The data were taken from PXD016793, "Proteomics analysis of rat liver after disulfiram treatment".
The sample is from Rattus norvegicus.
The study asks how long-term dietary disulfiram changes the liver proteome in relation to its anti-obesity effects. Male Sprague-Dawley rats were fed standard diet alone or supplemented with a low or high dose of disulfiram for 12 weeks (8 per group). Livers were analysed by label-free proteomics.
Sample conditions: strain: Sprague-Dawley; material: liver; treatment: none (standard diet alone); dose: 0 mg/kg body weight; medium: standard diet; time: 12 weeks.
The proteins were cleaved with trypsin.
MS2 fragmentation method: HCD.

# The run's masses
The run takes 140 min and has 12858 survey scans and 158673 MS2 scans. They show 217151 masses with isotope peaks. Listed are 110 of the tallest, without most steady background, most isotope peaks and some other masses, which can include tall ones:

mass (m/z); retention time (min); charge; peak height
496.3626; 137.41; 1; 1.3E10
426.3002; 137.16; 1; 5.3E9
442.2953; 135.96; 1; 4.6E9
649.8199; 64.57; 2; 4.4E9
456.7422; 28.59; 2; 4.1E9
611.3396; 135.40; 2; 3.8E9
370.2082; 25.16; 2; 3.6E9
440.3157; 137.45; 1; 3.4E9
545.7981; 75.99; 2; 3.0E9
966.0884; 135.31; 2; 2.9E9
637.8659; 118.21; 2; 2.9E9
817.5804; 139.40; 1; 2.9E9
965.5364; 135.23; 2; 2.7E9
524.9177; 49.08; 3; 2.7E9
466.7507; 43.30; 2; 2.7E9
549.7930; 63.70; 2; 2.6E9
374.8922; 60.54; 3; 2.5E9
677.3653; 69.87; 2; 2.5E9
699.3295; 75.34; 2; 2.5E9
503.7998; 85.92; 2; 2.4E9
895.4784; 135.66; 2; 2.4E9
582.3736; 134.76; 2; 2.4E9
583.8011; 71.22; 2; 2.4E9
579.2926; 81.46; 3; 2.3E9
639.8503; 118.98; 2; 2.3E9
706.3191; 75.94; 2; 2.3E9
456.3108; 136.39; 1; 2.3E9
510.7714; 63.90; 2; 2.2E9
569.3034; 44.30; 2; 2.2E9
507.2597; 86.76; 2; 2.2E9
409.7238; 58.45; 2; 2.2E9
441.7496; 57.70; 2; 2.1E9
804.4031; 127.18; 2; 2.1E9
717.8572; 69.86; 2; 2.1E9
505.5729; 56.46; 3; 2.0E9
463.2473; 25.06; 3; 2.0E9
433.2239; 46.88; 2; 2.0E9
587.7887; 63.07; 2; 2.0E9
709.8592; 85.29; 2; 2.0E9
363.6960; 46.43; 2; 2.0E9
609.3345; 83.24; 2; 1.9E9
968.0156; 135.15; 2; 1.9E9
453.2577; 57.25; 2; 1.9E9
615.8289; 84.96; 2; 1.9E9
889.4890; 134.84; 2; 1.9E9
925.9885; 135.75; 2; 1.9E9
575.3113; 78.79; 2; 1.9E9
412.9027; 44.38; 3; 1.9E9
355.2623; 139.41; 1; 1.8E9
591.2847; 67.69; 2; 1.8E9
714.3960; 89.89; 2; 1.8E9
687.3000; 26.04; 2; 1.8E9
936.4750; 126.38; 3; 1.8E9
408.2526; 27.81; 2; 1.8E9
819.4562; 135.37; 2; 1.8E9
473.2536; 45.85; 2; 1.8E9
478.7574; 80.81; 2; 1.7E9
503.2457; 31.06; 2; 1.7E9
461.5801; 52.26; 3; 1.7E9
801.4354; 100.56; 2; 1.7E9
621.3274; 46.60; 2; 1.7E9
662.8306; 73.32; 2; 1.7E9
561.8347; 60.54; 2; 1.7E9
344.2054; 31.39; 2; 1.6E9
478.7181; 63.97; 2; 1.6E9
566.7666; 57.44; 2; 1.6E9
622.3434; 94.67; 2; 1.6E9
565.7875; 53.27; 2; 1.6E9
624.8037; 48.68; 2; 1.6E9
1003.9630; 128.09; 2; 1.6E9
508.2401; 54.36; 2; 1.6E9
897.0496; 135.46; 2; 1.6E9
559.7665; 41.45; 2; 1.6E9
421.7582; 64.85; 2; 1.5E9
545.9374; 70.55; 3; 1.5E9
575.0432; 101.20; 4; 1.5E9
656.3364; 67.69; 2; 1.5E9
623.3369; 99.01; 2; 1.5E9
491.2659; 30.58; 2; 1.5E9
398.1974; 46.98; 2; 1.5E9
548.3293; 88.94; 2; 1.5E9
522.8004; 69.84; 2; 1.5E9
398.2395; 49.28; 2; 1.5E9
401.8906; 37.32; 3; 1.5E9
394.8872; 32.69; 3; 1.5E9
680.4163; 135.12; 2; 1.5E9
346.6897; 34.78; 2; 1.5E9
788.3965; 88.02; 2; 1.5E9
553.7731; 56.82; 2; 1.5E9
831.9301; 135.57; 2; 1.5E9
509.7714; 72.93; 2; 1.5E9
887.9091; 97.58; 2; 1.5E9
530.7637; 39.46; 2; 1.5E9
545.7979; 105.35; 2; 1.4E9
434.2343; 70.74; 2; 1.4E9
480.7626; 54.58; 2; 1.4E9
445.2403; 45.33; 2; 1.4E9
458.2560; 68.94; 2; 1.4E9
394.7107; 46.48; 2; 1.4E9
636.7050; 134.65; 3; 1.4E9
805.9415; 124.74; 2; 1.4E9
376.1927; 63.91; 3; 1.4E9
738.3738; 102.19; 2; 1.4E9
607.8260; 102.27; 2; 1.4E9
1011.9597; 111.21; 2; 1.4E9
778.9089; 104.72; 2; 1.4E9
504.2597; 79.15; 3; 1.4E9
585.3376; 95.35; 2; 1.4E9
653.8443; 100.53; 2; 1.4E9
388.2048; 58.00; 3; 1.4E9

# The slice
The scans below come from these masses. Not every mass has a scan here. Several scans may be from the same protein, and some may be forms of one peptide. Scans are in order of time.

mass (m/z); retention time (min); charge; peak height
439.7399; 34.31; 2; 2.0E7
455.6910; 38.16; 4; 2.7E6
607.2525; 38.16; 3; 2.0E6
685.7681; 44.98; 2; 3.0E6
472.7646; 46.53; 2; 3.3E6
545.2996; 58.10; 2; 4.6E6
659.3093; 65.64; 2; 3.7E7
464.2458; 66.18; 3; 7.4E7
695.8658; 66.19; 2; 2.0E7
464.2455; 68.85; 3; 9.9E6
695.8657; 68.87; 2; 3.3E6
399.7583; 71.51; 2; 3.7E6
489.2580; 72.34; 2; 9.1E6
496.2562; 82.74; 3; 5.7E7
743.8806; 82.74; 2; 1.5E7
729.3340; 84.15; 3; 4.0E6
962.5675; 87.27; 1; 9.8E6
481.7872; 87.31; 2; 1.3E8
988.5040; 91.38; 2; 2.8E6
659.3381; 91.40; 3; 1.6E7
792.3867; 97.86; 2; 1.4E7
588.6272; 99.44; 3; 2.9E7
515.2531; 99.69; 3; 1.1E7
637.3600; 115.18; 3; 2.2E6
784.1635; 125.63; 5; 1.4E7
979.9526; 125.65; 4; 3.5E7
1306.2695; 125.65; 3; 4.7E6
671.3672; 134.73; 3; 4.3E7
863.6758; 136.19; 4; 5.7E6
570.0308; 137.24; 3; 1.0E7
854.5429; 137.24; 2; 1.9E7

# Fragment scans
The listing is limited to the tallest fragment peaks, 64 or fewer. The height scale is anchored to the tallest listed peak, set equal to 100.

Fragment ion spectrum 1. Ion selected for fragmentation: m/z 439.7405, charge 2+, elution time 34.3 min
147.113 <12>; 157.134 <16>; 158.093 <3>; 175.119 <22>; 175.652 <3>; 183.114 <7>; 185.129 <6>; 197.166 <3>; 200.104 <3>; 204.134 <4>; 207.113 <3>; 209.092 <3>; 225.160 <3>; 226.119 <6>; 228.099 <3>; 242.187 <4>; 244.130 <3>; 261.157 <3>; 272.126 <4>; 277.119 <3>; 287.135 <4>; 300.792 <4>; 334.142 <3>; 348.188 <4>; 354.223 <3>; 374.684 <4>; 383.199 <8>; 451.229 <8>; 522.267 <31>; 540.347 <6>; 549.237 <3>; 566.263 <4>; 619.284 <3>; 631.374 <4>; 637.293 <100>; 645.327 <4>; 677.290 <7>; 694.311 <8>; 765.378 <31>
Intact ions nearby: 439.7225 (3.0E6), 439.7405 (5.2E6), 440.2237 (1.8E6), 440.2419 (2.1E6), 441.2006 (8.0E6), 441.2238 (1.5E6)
Top hit: IKDAFER
Match confidence: fairly high, 90%
Protein: 6-phosphogluconate dehydrogenase, decarboxylating (Pgd, P85968)
Fragment ions: {"y1-NH3": 158.09, "y1": 175.12, "b2-NH3": 225.16, "b2": 242.19, "int. KD": 244.13, "int. FE": 277.12, "y2-NH3": 287.14, "y6-NH3(2+)": 374.68, "y6(2+)": 383.20, "y3": 451.23, "y4": 522.27, "y5-H2O": 619.28, "y5": 637.29}

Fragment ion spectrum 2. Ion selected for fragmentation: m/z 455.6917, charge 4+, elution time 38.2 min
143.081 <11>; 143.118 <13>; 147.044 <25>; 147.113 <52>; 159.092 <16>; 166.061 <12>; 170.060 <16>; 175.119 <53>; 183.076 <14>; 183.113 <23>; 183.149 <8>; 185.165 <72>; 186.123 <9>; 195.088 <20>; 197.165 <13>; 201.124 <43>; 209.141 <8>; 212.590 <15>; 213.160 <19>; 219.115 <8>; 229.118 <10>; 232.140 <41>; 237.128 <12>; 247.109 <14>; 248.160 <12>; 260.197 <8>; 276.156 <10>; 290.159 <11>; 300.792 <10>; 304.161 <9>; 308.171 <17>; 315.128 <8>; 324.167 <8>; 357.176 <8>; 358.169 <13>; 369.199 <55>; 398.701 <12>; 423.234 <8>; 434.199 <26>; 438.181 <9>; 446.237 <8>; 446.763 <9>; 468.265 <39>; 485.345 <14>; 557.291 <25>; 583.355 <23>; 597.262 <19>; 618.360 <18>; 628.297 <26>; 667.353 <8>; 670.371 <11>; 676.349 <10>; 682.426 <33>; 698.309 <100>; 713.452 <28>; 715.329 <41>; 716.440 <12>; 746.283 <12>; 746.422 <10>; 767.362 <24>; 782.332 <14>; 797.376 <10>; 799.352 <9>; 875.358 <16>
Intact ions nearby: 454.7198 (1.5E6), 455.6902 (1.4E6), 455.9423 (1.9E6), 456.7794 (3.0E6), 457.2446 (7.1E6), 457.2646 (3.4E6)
Top hit: YGIHC(+57.02)DQAC(+57.02)SC(+57.02)VHGR
Match confidence: high, 99%
Protein: Stabilin-2 (Stab2, Q8CFM6)
Fragment ions: {"y1": 175.12, "y2": 232.14, "int. GIH": 308.17, "int. DQA": 315.13, "y6(2+)": 358.17, "y3": 369.20, "y7(2+)": 438.18, "y4": 468.27, "y5": 628.30, "y6-NH3": 698.31, "y6": 715.33, "y7": 875.36}

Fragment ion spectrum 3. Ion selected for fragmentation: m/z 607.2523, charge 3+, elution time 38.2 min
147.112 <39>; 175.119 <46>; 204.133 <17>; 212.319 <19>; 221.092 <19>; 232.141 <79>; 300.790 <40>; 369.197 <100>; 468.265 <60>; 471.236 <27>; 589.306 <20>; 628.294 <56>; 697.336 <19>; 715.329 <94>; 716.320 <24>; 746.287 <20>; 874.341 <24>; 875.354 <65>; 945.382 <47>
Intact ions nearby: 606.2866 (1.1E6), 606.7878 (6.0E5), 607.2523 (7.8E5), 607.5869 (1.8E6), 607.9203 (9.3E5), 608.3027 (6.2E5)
The same neutral mass as scan 2, in a different charge state and at about the same time. Shared peaks include that scan's y1, y2, y3, y4, y5, y6 and y7.
Top hit: YGIHC(+57.02)DQAC(+57.02)SC(+57.02)VHGR
Match confidence: high, 99%
Protein: Stabilin-2 (Stab2, Q8CFM6)
Fragment ions: {"y1": 175.12, "b2": 221.09, "y2": 232.14, "y3": 369.20, "y4": 468.27, "b4": 471.24, "y5": 628.29, "y6": 715.33, "b6": 746.29, "b7": 874.34, "y7": 875.35, "b8": 945.38}

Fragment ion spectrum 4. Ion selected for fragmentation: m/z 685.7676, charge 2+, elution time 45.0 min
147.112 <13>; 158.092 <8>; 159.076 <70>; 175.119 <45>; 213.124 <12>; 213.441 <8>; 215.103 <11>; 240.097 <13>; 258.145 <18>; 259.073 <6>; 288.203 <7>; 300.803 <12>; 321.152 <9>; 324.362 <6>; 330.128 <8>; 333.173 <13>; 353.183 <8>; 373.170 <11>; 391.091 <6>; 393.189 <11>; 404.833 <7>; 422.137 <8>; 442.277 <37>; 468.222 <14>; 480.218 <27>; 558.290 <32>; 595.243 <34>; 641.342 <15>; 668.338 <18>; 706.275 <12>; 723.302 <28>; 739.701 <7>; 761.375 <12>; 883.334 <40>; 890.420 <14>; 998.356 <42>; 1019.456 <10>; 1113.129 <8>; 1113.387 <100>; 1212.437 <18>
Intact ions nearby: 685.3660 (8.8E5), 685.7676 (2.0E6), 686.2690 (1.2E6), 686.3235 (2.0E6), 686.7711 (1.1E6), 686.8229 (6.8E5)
Top hit: SAVDDC(+57.02)QDSW(+31.99)R
Match confidence: fairly high, 90%
Protein: 6-phosphogluconate dehydrogenase, decarboxylating (Pgd, P85968)
Fragment ions: {"y1-NH3": 158.09, "b2": 159.08, "y1": 175.12, "int. VD": 215.10, "b3": 258.15, "int. VDD": 330.13, "b4": 373.17, "int. DDC(+57.02)": 391.09, "y2": 393.19, "y3": 480.22, "y4": 595.24, "y5-NH3": 706.28, "y5": 723.30, "y6": 883.33, "y7": 998.36, "y8": 1113.39, "y9": 1212.44}

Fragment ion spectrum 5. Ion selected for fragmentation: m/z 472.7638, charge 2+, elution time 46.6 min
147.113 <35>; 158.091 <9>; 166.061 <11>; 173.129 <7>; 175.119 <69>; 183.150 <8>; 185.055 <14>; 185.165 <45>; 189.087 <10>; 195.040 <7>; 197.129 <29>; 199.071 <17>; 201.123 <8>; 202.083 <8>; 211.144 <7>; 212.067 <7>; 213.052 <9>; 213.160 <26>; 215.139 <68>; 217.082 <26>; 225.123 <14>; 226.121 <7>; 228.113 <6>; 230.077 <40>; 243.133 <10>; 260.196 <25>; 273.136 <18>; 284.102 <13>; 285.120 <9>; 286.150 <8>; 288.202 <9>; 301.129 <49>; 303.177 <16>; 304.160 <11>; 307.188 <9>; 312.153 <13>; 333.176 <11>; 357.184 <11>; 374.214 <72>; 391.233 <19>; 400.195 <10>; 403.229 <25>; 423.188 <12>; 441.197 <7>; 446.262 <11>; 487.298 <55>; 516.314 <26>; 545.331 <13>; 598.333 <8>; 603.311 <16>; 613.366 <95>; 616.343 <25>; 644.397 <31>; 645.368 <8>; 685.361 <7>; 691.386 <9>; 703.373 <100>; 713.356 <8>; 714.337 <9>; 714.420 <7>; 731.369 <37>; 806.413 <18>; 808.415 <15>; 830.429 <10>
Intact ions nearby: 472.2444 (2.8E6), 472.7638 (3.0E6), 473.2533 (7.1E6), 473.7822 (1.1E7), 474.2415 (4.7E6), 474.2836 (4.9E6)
Top hit: YHVVLGEK
Match confidence: fairly high, 90%
Protein: Stabilin-2 (Stab2, Q8CFM6)
Fragment ions: {"y1": 147.11, "a2": 273.14, "b2": 301.13, "y3": 333.18, "y7(2+)": 391.23, "b3": 400.20, "y4": 446.26, "y5": 545.33, "y6": 644.40}
Probable second peptide in the scan: ELSEIAQR/2 at m/z 473.25, with y1 175.12, b2 243.13, y2 303.18, y3 374.21, y4 487.30, y5 616.34, y6 703.37

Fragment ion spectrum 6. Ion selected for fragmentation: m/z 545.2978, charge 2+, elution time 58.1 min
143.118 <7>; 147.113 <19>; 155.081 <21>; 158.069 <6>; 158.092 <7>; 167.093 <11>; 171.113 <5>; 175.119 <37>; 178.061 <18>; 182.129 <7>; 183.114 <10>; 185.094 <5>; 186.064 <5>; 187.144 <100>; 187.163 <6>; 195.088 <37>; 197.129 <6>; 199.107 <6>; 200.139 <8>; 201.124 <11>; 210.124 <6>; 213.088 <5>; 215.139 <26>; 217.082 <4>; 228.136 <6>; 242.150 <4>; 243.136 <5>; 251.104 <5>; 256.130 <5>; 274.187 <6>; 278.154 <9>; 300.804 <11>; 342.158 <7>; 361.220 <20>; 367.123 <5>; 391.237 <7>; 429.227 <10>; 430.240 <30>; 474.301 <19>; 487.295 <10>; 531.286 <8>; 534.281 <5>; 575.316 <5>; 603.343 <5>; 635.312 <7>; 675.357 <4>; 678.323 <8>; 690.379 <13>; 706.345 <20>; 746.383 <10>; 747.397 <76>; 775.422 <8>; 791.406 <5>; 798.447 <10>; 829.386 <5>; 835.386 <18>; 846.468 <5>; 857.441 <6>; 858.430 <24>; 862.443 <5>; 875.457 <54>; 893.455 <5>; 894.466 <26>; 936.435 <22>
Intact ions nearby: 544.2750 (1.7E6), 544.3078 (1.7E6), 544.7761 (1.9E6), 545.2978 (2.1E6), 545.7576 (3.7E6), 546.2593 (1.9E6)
Top hit: TLQGSELSVR
Match confidence: high, 99%
Protein: Stabilin-2 (Stab2, Q8CFM6)
Fragment ions: {"y1-NH3": 158.09, "y1": 175.12, "int. LS-H2O": 183.11, "a2": 187.14, "b2-H2O": 197.13, "int. LS": 201.12, "b2": 215.14, "int. SE": 217.08, "int. LQ": 242.15, "int. EL": 243.14, "y2": 274.19, "y3": 361.22, "y8-H2O(2+)": 429.23, "y4": 474.30, "y5": 603.34, "y6": 690.38, "y7": 747.40, "y8-H2O": 857.44, "y8-NH3": 858.43, "y8": 875.46}
Probable second peptide in the scan: GPTEADELMK/2 at m/z 545.76, with y1 147.11, b2 155.08, b3 256.13, y2 278.15, y3 391.24, y6 706.35, y7 835.39, y8 936.44

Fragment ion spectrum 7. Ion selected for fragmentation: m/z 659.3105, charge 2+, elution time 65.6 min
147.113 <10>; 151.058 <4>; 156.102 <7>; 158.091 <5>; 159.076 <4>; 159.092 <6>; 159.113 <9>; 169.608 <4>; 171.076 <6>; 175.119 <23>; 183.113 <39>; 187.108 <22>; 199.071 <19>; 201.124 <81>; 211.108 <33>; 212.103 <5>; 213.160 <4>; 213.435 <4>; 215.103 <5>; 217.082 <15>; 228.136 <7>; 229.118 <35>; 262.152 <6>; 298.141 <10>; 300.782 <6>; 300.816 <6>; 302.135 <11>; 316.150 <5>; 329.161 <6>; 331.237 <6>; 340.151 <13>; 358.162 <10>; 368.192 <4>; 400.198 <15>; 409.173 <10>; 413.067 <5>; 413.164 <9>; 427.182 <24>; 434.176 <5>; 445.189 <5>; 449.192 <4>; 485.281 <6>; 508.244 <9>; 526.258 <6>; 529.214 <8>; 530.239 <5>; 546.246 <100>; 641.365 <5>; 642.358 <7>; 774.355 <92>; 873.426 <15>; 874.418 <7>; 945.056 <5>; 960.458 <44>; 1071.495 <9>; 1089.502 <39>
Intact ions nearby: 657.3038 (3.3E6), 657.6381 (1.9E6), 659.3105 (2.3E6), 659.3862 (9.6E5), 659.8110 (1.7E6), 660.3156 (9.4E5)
Top hit: EVESVDLPNC(+57.02)R
Match confidence: high, 99%
Protein: Serum paraoxonase/arylesterase 2 (Pon2, Q6AXM8)
Fragment ions: {"y1-NH3": 158.09, "int. SV-CO": 159.11, "y1": 175.12, "int. SV": 187.11, "int. ES-H2O": 199.07, "a2": 201.12, "b2-H2O": 211.11, "int. PN": 212.10, "int. VD": 215.10, "int. ES": 217.08, "b2": 229.12, "int. VES-H2O": 298.14, "int. SVD": 302.14, "int. VES": 316.15, "b3-H2O": 340.15, "b3": 358.16, "b4-H2O": 427.18, "b4": 445.19, "y3": 449.19, "y4-NH3": 529.21, "y4": 546.25, "y6": 774.36, "y7": 873.43, "y8": 960.46, "y9-H2O": 1071.50, "y9": 1089.50}

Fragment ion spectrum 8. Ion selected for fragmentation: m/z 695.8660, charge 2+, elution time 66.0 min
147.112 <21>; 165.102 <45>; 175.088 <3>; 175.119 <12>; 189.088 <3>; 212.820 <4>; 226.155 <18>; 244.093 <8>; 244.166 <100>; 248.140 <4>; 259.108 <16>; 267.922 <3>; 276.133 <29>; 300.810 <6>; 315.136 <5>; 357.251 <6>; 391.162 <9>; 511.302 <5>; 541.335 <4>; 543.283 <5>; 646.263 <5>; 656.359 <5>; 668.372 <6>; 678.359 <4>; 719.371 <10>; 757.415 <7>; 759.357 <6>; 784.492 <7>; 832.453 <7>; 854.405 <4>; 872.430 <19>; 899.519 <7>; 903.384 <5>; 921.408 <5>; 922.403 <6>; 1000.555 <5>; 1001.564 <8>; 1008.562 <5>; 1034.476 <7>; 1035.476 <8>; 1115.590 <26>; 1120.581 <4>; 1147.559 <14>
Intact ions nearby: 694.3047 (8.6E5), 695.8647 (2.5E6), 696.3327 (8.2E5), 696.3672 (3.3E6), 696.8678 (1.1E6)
Top hit: FQDTDGKELLPK
Match confidence: high, 99%
Protein: 6-phosphogluconate dehydrogenase, decarboxylating (Pgd, P85968)
Fragment ions: {"y1": 147.11, "y2-H2O": 226.16, "int. QD": 244.09, "y2": 244.17, "a2": 248.14, "b2-NH3": 259.11, "b2": 276.13, "y3": 357.25, "b3": 391.16, "y7": 784.49, "y8": 899.52, "b8-H2O": 903.38, "y9": 1000.56, "b9": 1034.48, "b9 M+1": 1035.48, "y10": 1115.59, "b10": 1147.56}

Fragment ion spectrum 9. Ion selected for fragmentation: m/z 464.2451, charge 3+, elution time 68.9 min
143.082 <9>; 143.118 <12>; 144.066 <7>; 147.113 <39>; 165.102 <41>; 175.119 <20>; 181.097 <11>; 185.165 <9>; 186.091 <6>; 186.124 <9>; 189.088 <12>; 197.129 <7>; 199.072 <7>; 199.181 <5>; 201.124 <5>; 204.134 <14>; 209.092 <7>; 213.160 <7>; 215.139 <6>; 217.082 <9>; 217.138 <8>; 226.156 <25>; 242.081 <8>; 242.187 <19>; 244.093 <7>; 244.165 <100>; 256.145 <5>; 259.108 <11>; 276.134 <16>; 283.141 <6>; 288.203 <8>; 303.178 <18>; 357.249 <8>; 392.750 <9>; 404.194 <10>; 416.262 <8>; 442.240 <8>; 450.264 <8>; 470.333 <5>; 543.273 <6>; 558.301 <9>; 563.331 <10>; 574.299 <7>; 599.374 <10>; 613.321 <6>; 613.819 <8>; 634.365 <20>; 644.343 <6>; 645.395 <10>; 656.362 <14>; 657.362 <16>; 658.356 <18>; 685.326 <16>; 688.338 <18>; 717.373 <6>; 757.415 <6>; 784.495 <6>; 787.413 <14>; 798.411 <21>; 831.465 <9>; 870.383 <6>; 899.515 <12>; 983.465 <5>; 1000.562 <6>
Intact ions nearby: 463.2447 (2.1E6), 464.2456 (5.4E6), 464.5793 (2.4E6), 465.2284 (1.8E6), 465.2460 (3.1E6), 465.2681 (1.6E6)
Same neutral mass as scan 8, in a different charge state, but 3 min later. The peaks in common include scan 8's b2, y1, y2, y3, y7, y8 and y9.
Top hit: FQDTDGKELLPK
Match confidence: high, 99%
Protein: 6-phosphogluconate dehydrogenase, decarboxylating (Pgd, P85968)
Fragment ions: {"y1": 147.11, "y2-H2O": 226.16, "y2": 244.17, "b2-NH3": 259.11, "b2": 276.13, "y3": 357.25, "y7(2+)": 392.75, "y8(2+)": 450.26, "y4": 470.33, "y10(2+)": 558.30, "y5": 599.37, "y11-H2O(2+)": 613.32, "y11-NH3(2+)": 613.82, "y7": 784.50, "y8": 899.52, "y9": 1000.56}

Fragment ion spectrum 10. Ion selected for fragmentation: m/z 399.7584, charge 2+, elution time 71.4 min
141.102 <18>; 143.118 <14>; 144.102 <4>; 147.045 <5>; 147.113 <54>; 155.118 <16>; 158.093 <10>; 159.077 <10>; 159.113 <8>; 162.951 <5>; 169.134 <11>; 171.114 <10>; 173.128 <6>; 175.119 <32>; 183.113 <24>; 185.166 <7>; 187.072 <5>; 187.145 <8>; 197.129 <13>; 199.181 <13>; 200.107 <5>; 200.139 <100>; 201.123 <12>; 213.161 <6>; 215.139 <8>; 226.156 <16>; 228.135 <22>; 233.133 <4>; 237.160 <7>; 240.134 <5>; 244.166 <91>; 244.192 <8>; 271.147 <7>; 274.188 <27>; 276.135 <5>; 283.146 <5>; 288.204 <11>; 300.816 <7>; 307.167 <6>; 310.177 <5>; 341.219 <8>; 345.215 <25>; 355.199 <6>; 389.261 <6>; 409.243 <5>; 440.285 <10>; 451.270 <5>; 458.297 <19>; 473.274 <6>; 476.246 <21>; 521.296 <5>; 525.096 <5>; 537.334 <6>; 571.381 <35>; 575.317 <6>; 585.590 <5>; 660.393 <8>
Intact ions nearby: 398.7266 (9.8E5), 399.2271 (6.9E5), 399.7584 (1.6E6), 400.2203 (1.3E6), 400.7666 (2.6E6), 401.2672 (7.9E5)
Top hit: NLLITPK
Match confidence: fairly high, 95%
Protein: Stabilin-2 (Stab2, Q8CFM6)
Fragment ions: {"y1": 147.11, "int. IT-CO": 187.15, "int. IT-H2O": 197.13, "a2": 200.14, "int. IT": 215.14, "y2-H2O": 226.16, "b2": 228.14, "y2": 244.17, "b3": 341.22, "y3": 345.22, "y4-H2O": 440.29, "y4": 458.30, "b5-H2O": 537.33, "y5": 571.38}

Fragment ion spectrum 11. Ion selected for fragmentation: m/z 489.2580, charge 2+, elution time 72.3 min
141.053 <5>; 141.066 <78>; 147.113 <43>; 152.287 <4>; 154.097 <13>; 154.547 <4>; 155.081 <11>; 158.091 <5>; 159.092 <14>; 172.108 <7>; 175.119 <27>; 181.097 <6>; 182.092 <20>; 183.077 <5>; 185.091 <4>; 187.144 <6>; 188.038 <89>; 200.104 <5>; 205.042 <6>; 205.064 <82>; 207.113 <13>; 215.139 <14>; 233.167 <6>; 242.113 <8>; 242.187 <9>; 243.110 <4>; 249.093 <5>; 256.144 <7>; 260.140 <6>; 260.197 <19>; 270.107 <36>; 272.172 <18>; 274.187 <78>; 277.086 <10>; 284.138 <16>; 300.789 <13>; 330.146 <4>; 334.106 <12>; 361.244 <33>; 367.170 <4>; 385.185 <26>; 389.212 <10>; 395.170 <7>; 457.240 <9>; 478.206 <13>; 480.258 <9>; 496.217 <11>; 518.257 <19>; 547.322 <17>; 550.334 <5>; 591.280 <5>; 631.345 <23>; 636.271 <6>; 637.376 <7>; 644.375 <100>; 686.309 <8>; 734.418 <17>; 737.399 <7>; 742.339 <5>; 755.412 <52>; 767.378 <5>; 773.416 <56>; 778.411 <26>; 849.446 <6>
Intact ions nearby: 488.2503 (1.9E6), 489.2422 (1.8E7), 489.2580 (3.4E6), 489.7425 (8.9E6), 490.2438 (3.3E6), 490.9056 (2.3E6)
Top hit: QAFLEDVR
Match confidence: high, 99%
Protein: 6-phosphogluconate dehydrogenase, decarboxylating (Pgd, P85968)
Fragment ions: {"y1-NH3": 158.09, "a2": 172.11, "y1": 175.12, "b2-H2O": 182.09, "b2-NH3": 183.08, "b2": 200.10, "y2": 274.19, "b3-NH3": 330.15, "y3": 389.21, "y4": 518.26, "y5": 631.35, "b6-H2O": 686.31, "y6": 778.41, "y7": 849.45}
Probable second peptide in the scan: GM(+15.99)EPWTLK/2 at m/z 489.24, with y1 147.11, b2 205.06, y2 260.20, b3 334.11, y3 361.24, y4 547.32, y5 644.38, y6 773.42

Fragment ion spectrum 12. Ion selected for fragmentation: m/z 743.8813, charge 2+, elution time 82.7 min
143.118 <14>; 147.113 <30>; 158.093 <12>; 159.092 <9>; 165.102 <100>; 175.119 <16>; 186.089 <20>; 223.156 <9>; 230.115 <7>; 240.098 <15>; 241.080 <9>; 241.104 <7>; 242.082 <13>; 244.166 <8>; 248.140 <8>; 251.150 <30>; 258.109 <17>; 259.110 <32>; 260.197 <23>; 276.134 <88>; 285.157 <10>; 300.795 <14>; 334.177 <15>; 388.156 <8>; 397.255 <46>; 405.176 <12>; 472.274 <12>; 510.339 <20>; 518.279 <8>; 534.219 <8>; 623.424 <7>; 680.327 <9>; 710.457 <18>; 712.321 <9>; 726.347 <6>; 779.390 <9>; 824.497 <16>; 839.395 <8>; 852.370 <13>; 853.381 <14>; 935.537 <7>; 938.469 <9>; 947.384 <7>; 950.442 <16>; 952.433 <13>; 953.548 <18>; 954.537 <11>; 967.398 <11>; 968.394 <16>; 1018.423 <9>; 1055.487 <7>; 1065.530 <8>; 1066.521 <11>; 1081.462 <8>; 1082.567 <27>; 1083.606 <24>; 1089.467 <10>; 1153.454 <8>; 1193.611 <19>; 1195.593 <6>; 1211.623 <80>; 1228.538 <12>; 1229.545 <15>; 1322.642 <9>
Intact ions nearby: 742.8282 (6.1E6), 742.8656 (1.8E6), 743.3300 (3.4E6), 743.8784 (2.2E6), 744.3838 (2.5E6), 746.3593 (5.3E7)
Top hit: FQEEENSLLHLK
Match confidence: high, 99%
Protein: Serum paraoxonase/arylesterase 2 (Pon2, Q6AXM8)
Fragment ions: {"y1": 147.11, "int. LH-CO": 223.16, "int. QE-CO": 230.12, "int. QE-H2O": 240.10, "a2": 248.14, "int. LH": 251.15, "int. QE": 258.11, "b2-NH3": 259.11, "y2": 260.20, "b2": 276.13, "y3": 397.26, "b3": 405.18, "y4": 510.34, "b4": 534.22, "y5": 623.42, "y6": 710.46, "y7": 824.50, "y8-H2O": 935.54, "y8": 953.55, "y10-H2O": 1193.61, "y10": 1211.62, "b11-H2O": 1322.64}

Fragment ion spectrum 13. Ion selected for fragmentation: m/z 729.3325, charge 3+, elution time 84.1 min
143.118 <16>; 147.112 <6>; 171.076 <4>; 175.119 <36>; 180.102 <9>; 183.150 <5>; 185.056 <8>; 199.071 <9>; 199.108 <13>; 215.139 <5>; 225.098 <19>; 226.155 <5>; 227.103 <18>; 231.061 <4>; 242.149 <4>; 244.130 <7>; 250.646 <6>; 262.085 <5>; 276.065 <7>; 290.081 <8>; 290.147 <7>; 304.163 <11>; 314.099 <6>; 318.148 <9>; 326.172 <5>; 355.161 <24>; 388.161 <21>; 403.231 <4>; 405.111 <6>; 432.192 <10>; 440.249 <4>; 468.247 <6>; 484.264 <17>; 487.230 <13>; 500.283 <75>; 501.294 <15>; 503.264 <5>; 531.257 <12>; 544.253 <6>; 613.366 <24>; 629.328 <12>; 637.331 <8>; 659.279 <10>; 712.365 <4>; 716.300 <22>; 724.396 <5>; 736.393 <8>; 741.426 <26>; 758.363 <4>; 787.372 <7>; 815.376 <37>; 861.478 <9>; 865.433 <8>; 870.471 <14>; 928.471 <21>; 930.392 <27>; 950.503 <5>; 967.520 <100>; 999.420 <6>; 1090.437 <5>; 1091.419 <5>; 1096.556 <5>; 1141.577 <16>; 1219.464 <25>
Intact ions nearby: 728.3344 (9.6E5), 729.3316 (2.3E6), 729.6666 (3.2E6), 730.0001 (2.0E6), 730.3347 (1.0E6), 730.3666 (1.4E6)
Top hit: SHYVGDGVDC(+57.02)EPEQLPLDR
Match confidence: high, 99%
Protein: Stabilin-2 (Stab2, Q8CFM6)
Fragment ions: {"y1": 175.12, "int. EP-CO": 199.11, "b2": 225.10, "int. EP": 227.10, "int. QL": 242.15, "y4(2+)": 250.65, "int. C(+57.02)E-CO": 262.09, "int. DC(+57.02)": 276.07, "int. C(+57.02)E": 290.08, "y2": 290.15, "int. PLD": 326.17, "int. PEQ": 355.16, "b3": 388.16, "y3": 403.23, "int. DC(+57.02)E": 405.11, "int. PEQL": 468.25, "y8(2+)": 484.26, "b4": 487.23, "y4": 500.28, "b5": 544.25, "y5": 613.37, "b6": 659.28, "b7": 716.30, "y6-NH3": 724.40, "y6": 741.43, "a8": 787.37, "b8": 815.38, "y7": 870.47, "b9": 930.39, "y8-NH3": 950.50, "y8": 967.52, "b10": 1090.44, "y9": 1096.56, "b11": 1219.46}

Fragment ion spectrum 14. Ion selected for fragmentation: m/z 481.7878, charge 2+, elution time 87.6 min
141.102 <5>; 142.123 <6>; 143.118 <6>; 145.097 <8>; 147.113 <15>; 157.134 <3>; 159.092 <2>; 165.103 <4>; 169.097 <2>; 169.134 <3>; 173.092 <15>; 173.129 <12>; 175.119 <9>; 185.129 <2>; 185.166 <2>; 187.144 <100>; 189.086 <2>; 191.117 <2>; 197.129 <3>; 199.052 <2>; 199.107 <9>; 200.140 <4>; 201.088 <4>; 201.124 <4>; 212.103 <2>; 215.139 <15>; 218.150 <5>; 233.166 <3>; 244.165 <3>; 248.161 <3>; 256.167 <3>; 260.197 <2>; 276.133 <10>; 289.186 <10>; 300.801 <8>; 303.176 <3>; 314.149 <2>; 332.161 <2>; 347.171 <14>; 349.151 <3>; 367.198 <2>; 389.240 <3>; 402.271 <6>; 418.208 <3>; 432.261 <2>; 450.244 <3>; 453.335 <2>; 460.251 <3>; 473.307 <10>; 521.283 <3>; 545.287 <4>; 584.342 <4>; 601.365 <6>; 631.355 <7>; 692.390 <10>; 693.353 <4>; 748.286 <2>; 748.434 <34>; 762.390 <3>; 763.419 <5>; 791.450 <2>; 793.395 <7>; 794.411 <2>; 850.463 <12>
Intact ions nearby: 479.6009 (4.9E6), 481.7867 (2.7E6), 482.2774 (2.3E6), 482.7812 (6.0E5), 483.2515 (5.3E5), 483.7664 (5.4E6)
Top hit: TIFQAIAAK
Match confidence: high, 99%
Protein: 6-phosphogluconate dehydrogenase, decarboxylating (Pgd, P85968)
Fragment ions: {"y1": 147.11, "int. AI-CO": 157.13, "int. AI": 185.13, "a2": 187.14, "b2-H2O": 197.13, "y2-H2O": 200.14, "y2-NH3": 201.12, "b2": 215.14, "y2": 218.15, "int. AIA": 256.17, "int. FQ": 276.13, "y3": 289.19, "int. FQA": 347.17, "y4": 402.27, "int. IFQA": 460.25, "y5": 473.31, "y6-NH3": 584.34, "y6": 601.37, "y7": 748.43}

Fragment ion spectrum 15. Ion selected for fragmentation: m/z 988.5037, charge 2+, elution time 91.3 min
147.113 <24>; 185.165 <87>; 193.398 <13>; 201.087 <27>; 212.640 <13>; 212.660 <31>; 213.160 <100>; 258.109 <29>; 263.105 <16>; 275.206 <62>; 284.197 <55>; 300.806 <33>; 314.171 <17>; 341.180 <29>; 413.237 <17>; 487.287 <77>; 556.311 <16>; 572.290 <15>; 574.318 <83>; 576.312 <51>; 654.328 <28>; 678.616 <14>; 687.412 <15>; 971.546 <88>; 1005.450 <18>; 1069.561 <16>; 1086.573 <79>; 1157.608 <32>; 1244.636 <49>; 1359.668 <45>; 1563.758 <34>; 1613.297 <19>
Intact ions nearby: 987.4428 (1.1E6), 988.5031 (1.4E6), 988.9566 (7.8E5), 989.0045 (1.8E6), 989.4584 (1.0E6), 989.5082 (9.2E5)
Top hit: LVAEGFDSAN(+0.98)GINISPDKK
Match confidence: high, 99%
Protein: Serum paraoxonase/arylesterase 2 (Pon2, Q6AXM8)
Fragment ions: {"y1": 147.11, "a2": 185.17, "int. AE": 201.09, "b2": 213.16, "int. AEG": 258.11, "y2": 275.21, "b3": 284.20, "int. PDK": 341.18, "b4": 413.24, "y4": 487.29, "y5-H2O": 556.31, "y5": 574.32, "y9": 971.55, "b10": 1005.45, "y10-NH3": 1069.56, "y10": 1086.57, "y11": 1157.61, "y12": 1244.64, "y13": 1359.67, "y15": 1563.76}

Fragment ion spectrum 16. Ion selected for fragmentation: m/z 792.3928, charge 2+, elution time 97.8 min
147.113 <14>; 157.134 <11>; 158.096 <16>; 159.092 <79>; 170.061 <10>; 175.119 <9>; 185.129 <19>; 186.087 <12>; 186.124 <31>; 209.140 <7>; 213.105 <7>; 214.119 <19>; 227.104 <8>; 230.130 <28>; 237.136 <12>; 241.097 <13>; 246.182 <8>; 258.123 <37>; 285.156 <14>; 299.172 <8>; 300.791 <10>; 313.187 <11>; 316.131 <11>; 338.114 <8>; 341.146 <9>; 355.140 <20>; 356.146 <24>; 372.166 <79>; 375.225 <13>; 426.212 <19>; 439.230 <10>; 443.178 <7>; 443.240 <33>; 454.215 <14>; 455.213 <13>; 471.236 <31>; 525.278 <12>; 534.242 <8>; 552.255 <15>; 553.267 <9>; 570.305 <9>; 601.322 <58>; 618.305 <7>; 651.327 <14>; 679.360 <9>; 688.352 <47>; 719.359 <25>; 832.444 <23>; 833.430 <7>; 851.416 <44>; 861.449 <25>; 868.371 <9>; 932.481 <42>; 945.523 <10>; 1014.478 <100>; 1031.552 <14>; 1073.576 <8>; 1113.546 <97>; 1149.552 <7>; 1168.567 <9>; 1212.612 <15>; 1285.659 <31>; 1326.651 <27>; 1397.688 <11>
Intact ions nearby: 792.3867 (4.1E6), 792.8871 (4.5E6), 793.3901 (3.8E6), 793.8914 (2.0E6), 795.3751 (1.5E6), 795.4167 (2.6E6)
Top hit: WANVVYYSPEEVK
Match confidence: high, 99%
Protein: Serum paraoxonase/arylesterase 2 (Pon2, Q6AXM8)
Fragment ions: {"y1": 147.11, "Imm-W": 159.09, "int. AN": 186.09, "int. NV-CO": 186.12, "int. NV": 214.12, "int. PE": 227.10, "a2": 230.13, "y2": 246.18, "b2": 258.12, "int. ANV": 285.16, "int. NVV": 313.19, "b3-NH3": 355.14, "int. PEE": 356.15, "b3": 372.17, "y3": 375.23, "y7(2+)": 426.21, "int. SPEE": 443.18, "a4": 443.24, "b4-NH3": 454.22, "int. PEEV": 455.21, "b4": 471.24, "b5": 570.31, "y5": 601.32, "y6": 688.35, "y7": 851.42, "y8": 1014.48, "y9": 1113.55, "y10": 1212.61, "y11": 1326.65, "y12": 1397.69}
Probable second peptide in the scan: IANPDQLLTQDVEK/2 at m/z 792.42, with b2 185.13, b3 299.17, y6 719.36, y7 832.44, y8 945.52, y11 1285.66

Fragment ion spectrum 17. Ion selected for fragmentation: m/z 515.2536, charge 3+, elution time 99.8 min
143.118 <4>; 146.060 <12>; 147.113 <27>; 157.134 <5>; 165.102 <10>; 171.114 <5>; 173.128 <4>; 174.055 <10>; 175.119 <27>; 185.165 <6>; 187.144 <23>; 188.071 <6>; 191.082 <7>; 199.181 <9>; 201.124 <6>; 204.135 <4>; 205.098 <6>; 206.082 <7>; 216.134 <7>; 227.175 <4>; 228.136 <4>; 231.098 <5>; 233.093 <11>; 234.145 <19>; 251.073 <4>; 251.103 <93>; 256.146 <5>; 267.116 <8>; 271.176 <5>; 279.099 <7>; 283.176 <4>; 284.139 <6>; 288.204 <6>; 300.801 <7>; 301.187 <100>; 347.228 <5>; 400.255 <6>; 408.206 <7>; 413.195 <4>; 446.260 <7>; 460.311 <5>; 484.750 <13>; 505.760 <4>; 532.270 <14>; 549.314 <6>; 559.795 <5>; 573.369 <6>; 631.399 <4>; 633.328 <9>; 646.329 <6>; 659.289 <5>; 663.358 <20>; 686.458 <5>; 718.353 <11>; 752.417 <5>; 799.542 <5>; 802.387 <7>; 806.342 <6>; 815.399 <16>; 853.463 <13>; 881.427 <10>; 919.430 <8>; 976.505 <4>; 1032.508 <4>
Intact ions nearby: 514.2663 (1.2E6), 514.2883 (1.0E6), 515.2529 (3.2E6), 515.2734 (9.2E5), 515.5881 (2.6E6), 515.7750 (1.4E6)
Top hit: DYFGAHTYELLSK
Match confidence: high, 99%
Protein: 6-phosphogluconate dehydrogenase, decarboxylating (Pgd, P85968)
Fragment ions: {"y1": 147.11, "y2-H2O": 216.13, "y2": 234.15, "a2": 251.10, "b2": 279.10, "y3": 347.23, "int. FGAH": 413.20, "y4": 460.31, "y10(2+)": 559.80, "y11(2+)": 633.33, "y6": 752.42, "y7": 853.46}

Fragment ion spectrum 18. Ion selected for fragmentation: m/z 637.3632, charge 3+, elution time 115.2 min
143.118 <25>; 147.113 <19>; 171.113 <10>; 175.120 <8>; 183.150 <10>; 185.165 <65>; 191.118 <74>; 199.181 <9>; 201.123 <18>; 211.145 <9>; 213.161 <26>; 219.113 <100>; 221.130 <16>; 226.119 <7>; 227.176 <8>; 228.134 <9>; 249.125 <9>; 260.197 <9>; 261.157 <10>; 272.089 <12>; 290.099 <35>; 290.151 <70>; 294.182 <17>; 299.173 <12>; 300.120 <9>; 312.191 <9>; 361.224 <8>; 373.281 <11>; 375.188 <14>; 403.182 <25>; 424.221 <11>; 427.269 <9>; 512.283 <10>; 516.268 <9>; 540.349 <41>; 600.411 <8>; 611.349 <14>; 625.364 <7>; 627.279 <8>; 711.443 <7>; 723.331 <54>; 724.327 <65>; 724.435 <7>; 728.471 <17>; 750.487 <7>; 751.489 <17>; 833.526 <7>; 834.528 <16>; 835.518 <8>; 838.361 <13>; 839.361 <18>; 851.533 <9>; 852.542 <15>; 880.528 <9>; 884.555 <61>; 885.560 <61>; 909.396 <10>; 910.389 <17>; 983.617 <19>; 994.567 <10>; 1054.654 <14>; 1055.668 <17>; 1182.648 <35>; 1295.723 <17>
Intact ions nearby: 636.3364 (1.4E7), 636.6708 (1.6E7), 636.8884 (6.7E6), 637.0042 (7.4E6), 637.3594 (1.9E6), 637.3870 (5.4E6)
Top hit: VLSSDIISTNGVIHVIDK
Match confidence: fairly high, 90%
Protein: Stabilin-2 (Stab2, Q8CFM6)
Fragment ions: {"y1": 147.11, "a2": 185.17, "b2": 213.16, "y5": 611.35, "y6": 724.44, "y8": 880.53, "y9": 994.57, "y11": 1182.65, "y12": 1295.72}
Probable second peptide in the scan: KQGLLPLTFADPSDYNK/3 at m/z 636.34, with y2 261.16, y3 424.22, b4 427.27, b5 540.35, y6 723.33, b7 750.49, y7 838.36, b8 851.53, y8 909.40

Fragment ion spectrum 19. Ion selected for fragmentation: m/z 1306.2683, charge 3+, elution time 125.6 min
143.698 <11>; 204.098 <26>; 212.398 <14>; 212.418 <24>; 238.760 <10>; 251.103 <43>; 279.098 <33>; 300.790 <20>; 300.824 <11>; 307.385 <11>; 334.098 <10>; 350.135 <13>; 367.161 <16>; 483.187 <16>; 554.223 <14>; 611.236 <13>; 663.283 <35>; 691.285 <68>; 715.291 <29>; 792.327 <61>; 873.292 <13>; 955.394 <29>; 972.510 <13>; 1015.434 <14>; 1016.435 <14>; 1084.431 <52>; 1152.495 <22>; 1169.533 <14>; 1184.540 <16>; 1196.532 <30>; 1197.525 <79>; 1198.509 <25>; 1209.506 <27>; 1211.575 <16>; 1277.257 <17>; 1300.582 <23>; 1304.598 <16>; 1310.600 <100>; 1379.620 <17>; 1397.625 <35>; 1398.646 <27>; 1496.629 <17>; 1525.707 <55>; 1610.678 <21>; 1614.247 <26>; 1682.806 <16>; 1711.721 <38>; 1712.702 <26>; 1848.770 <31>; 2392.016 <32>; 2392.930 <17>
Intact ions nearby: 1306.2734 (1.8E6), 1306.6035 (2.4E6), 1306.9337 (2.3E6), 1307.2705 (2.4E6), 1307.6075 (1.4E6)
Top hit: DYFGAHTYELLSKPGEFIHTNWTGHGGSVSSSSYNA
Match confidence: high, 99%
Protein: 6-phosphogluconate dehydrogenase, decarboxylating (Pgd, P85968)
Fragment ions: {"y2": 204.10, "a2": 251.10, "b2": 279.10, "y3-NH3": 350.14, "y3": 367.16, "b4": 483.19, "b5": 554.22, "y6-NH3": 611.24, "a6": 663.28, "b6": 691.29, "y7": 715.29, "b7": 792.33, "b8": 955.39, "y11": 1015.43, "y11 M+1": 1016.44, "b9": 1084.43, "y12": 1152.50, "y23(2+)": 1196.53, "b10": 1197.53, "y13": 1209.51, "precursor-NH3(3+)": 1300.58, "b11": 1310.60, "b12-H2O": 1379.62, "b12": 1397.63, "y15": 1496.63, "b13": 1525.71, "y16": 1610.68, "y17": 1711.72, "y18": 1848.77, "y23": 2392.02}

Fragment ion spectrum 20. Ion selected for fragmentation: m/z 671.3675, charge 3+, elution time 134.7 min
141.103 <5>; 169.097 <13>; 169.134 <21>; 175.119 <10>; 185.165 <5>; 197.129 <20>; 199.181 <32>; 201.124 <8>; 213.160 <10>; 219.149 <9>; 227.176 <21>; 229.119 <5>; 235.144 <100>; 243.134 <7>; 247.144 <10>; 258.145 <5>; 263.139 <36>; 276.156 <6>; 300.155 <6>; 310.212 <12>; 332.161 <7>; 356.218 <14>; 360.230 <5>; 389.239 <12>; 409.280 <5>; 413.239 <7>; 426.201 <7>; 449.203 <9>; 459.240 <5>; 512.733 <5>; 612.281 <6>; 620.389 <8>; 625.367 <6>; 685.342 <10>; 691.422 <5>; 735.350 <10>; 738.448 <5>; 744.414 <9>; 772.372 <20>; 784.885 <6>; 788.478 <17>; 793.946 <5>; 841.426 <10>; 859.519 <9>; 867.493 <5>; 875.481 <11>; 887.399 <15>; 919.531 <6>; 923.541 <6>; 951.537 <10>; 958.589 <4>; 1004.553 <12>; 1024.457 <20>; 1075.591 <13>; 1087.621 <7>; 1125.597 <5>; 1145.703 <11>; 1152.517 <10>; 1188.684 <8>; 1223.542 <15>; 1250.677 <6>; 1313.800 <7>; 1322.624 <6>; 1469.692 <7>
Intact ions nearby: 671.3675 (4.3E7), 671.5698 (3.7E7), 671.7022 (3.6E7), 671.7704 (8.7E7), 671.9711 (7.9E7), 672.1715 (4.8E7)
Top hit: YVYVADILAHEIHVLEK
Match confidence: high, 99%
Protein: Serum paraoxonase/arylesterase 2 (Pon2, Q6AXM8)
Fragment ions: {"a2": 235.14, "y2-H2O": 258.15, "b2": 263.14, "y2": 276.16, "int. ADI": 300.16, "y3": 389.24, "int. ADIL": 413.24, "b3": 426.20, "int. YVAD": 449.20, "y5": 625.37, "y6": 738.45, "y13(2+)": 744.41, "y14(2+)": 793.95, "y7": 867.49, "y15(2+)": 875.48, "y8": 1004.55, "y9": 1075.59, "y10": 1188.68}

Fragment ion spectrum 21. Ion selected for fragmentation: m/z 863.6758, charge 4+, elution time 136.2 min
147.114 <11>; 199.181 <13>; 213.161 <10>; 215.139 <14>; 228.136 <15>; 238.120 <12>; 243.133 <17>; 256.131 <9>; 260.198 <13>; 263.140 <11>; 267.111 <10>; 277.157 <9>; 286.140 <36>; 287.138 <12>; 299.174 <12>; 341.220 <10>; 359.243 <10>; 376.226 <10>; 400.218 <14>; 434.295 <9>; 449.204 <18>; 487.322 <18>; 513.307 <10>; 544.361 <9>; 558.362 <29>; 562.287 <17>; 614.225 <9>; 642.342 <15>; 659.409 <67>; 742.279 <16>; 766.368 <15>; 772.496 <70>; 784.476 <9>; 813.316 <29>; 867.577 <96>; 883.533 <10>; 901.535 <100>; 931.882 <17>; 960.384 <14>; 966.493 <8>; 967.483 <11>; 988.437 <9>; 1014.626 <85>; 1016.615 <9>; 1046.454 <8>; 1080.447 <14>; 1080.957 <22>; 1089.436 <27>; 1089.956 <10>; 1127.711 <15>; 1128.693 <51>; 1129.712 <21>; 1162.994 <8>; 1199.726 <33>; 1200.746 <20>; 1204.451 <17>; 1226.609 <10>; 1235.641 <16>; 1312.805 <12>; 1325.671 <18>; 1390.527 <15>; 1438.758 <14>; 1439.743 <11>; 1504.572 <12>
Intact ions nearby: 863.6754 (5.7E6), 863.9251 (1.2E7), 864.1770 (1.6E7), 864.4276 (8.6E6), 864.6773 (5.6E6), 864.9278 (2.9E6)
Top hit: HEEM(+15.99)AQAFEDWNKTELDSFLIEITANILK
Match confidence: high, 99%
Protein: 6-phosphogluconate dehydrogenase, decarboxylating (Pgd, P85968)
Fragment ions: {"y1": 147.11, "int. IT": 215.14, "int. NI": 228.14, "int. EL": 243.13, "y2": 260.20, "b2": 267.11, "int. ANI": 299.17, "int. NIL": 341.22, "int. ITAN": 400.22, "y4": 487.32, "y5": 558.36, "b5": 614.23, "y6": 659.41, "b6": 742.28, "y7": 772.50, "b7": 813.32, "y8-H2O": 883.53, "y8": 901.54, "b15(2+)": 931.88, "b8": 960.38, "b16(2+)": 988.44, "y9": 1014.63, "b18-H2O(2+)": 1080.45, "b18-NH3(2+)": 1080.96, "b9": 1089.44, "y10": 1127.71, "b19(2+)": 1162.99, "b10": 1204.45, "b11": 1390.53, "b12": 1504.57}

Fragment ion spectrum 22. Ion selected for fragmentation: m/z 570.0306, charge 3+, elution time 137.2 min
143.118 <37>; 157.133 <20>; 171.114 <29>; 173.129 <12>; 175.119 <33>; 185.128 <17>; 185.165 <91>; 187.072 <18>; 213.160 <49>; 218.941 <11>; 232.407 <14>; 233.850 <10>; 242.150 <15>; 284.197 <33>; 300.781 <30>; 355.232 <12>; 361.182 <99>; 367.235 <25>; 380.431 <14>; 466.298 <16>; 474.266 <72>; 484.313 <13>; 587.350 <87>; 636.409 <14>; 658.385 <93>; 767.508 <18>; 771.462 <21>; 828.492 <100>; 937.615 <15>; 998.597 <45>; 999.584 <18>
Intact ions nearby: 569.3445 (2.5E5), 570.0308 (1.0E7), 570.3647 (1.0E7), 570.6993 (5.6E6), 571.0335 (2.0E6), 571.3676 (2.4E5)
Top hit: LVALSLLGIGLALLGER
Match confidence: high, 99%
Protein: Serum paraoxonase/arylesterase 2 (Pon2, Q6AXM8)
Fragment ions: {"int. VA-CO": 143.12, "int. AL-CO": 157.13, "int. VA": 171.11, "y1": 175.12, "int. AL": 185.13, "a2": 185.17, "int. GE": 187.07, "b2": 213.16, "int. GLA": 242.15, "b3": 284.20, "int. IGLA": 355.23, "y3": 361.18, "b5-H2O": 466.30, "y4": 474.27, "b5": 484.31, "y5": 587.35, "y6": 658.39, "b8": 767.51, "y7": 771.46, "y8": 828.49, "b10": 937.62, "y10": 998.60}

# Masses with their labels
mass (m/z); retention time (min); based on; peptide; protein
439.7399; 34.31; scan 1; IKDAFER; Pgd
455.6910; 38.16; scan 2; YGIHC(+57.02)DQAC(+57.02)SC(+57.02)VHGR; Stab2
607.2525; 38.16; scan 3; YGIHC(+57.02)DQAC(+57.02)SC(+57.02)VHGR; Stab2
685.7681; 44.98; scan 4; SAVDDC(+57.02)QDSW(+31.99)R; Pgd
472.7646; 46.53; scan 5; YHVVLGEK; Stab2
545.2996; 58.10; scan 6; TLQGSELSVR; Stab2
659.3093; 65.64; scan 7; EVESVDLPNC(+57.02)R; Pon2
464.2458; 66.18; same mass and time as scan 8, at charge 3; FQDTDGKELLPK; Pgd
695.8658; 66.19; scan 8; FQDTDGKELLPK; Pgd
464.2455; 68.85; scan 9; FQDTDGKELLPK; Pgd
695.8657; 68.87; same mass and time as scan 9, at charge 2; FQDTDGKELLPK; Pgd
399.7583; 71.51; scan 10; NLLITPK; Stab2
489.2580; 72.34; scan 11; QAFLEDVR; Pgd
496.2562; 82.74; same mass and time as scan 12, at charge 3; FQEEENSLLHLK; Pon2
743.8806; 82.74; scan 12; FQEEENSLLHLK; Pon2
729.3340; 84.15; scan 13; SHYVGDGVDC(+57.02)EPEQLPLDR; Stab2
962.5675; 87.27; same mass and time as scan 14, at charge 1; TIFQAIAAK; Pgd
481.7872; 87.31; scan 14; TIFQAIAAK; Pgd
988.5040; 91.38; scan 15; LVAEGFDSAN(+0.98)GINISPDKK; Pon2
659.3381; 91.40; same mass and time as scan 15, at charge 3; LVAEGFDSAN(+0.98)GINISPDKK; Pon2
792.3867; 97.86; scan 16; WANVVYYSPEEVK; Pon2
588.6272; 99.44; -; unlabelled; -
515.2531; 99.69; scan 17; DYFGAHTYELLSK; Pgd
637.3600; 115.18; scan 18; VLSSDIISTNGVIHVIDK; Stab2
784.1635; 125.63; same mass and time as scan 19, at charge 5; DYFGAHTYELLSKPGEFIHTNWTGHGGSVSSSSYNA; Pgd
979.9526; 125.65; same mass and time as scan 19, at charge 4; DYFGAHTYELLSKPGEFIHTNWTGHGGSVSSSSYNA; Pgd
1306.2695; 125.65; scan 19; DYFGAHTYELLSKPGEFIHTNWTGHGGSVSSSSYNA; Pgd
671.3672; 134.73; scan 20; YVYVADILAHEIHVLEK; Pon2
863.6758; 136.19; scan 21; HEEM(+15.99)AQAFEDWNKTELDSFLIEITANILK; Pgd
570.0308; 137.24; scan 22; LVALSLLGIGLALLGER; Pon2
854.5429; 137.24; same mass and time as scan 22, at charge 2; LVALSLLGIGLALLGER; Pon2

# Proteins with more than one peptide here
- Scans 1, 4, 8, 9, 11, 14, 17, 19 and 21: 8 peptides of 6-phosphogluconate dehydrogenase, decarboxylating (Pgd, P85968). These scans cover residues 155-163, 213-253, 317-324, 376-382, 397-407 and 448-483 of its 483 residues.
- Scans 2, 3, 5, 6, 10, 13 and 18: 6 peptides of Stabilin-2 (Stab2, Q8CFM6). These scans cover residues 66-73, 255-269, 569-586, 592-598, 698-707 and 1020-1038 of its 1431 residues.
- Scans 7, 12, 15, 16, 20 and 22: 6 peptides of Serum paraoxonase/arylesterase 2 (Pon2, Q6AXM8). These scans cover residues 4-20, 33-43, 145-156 and 201-249 of its 354 residues.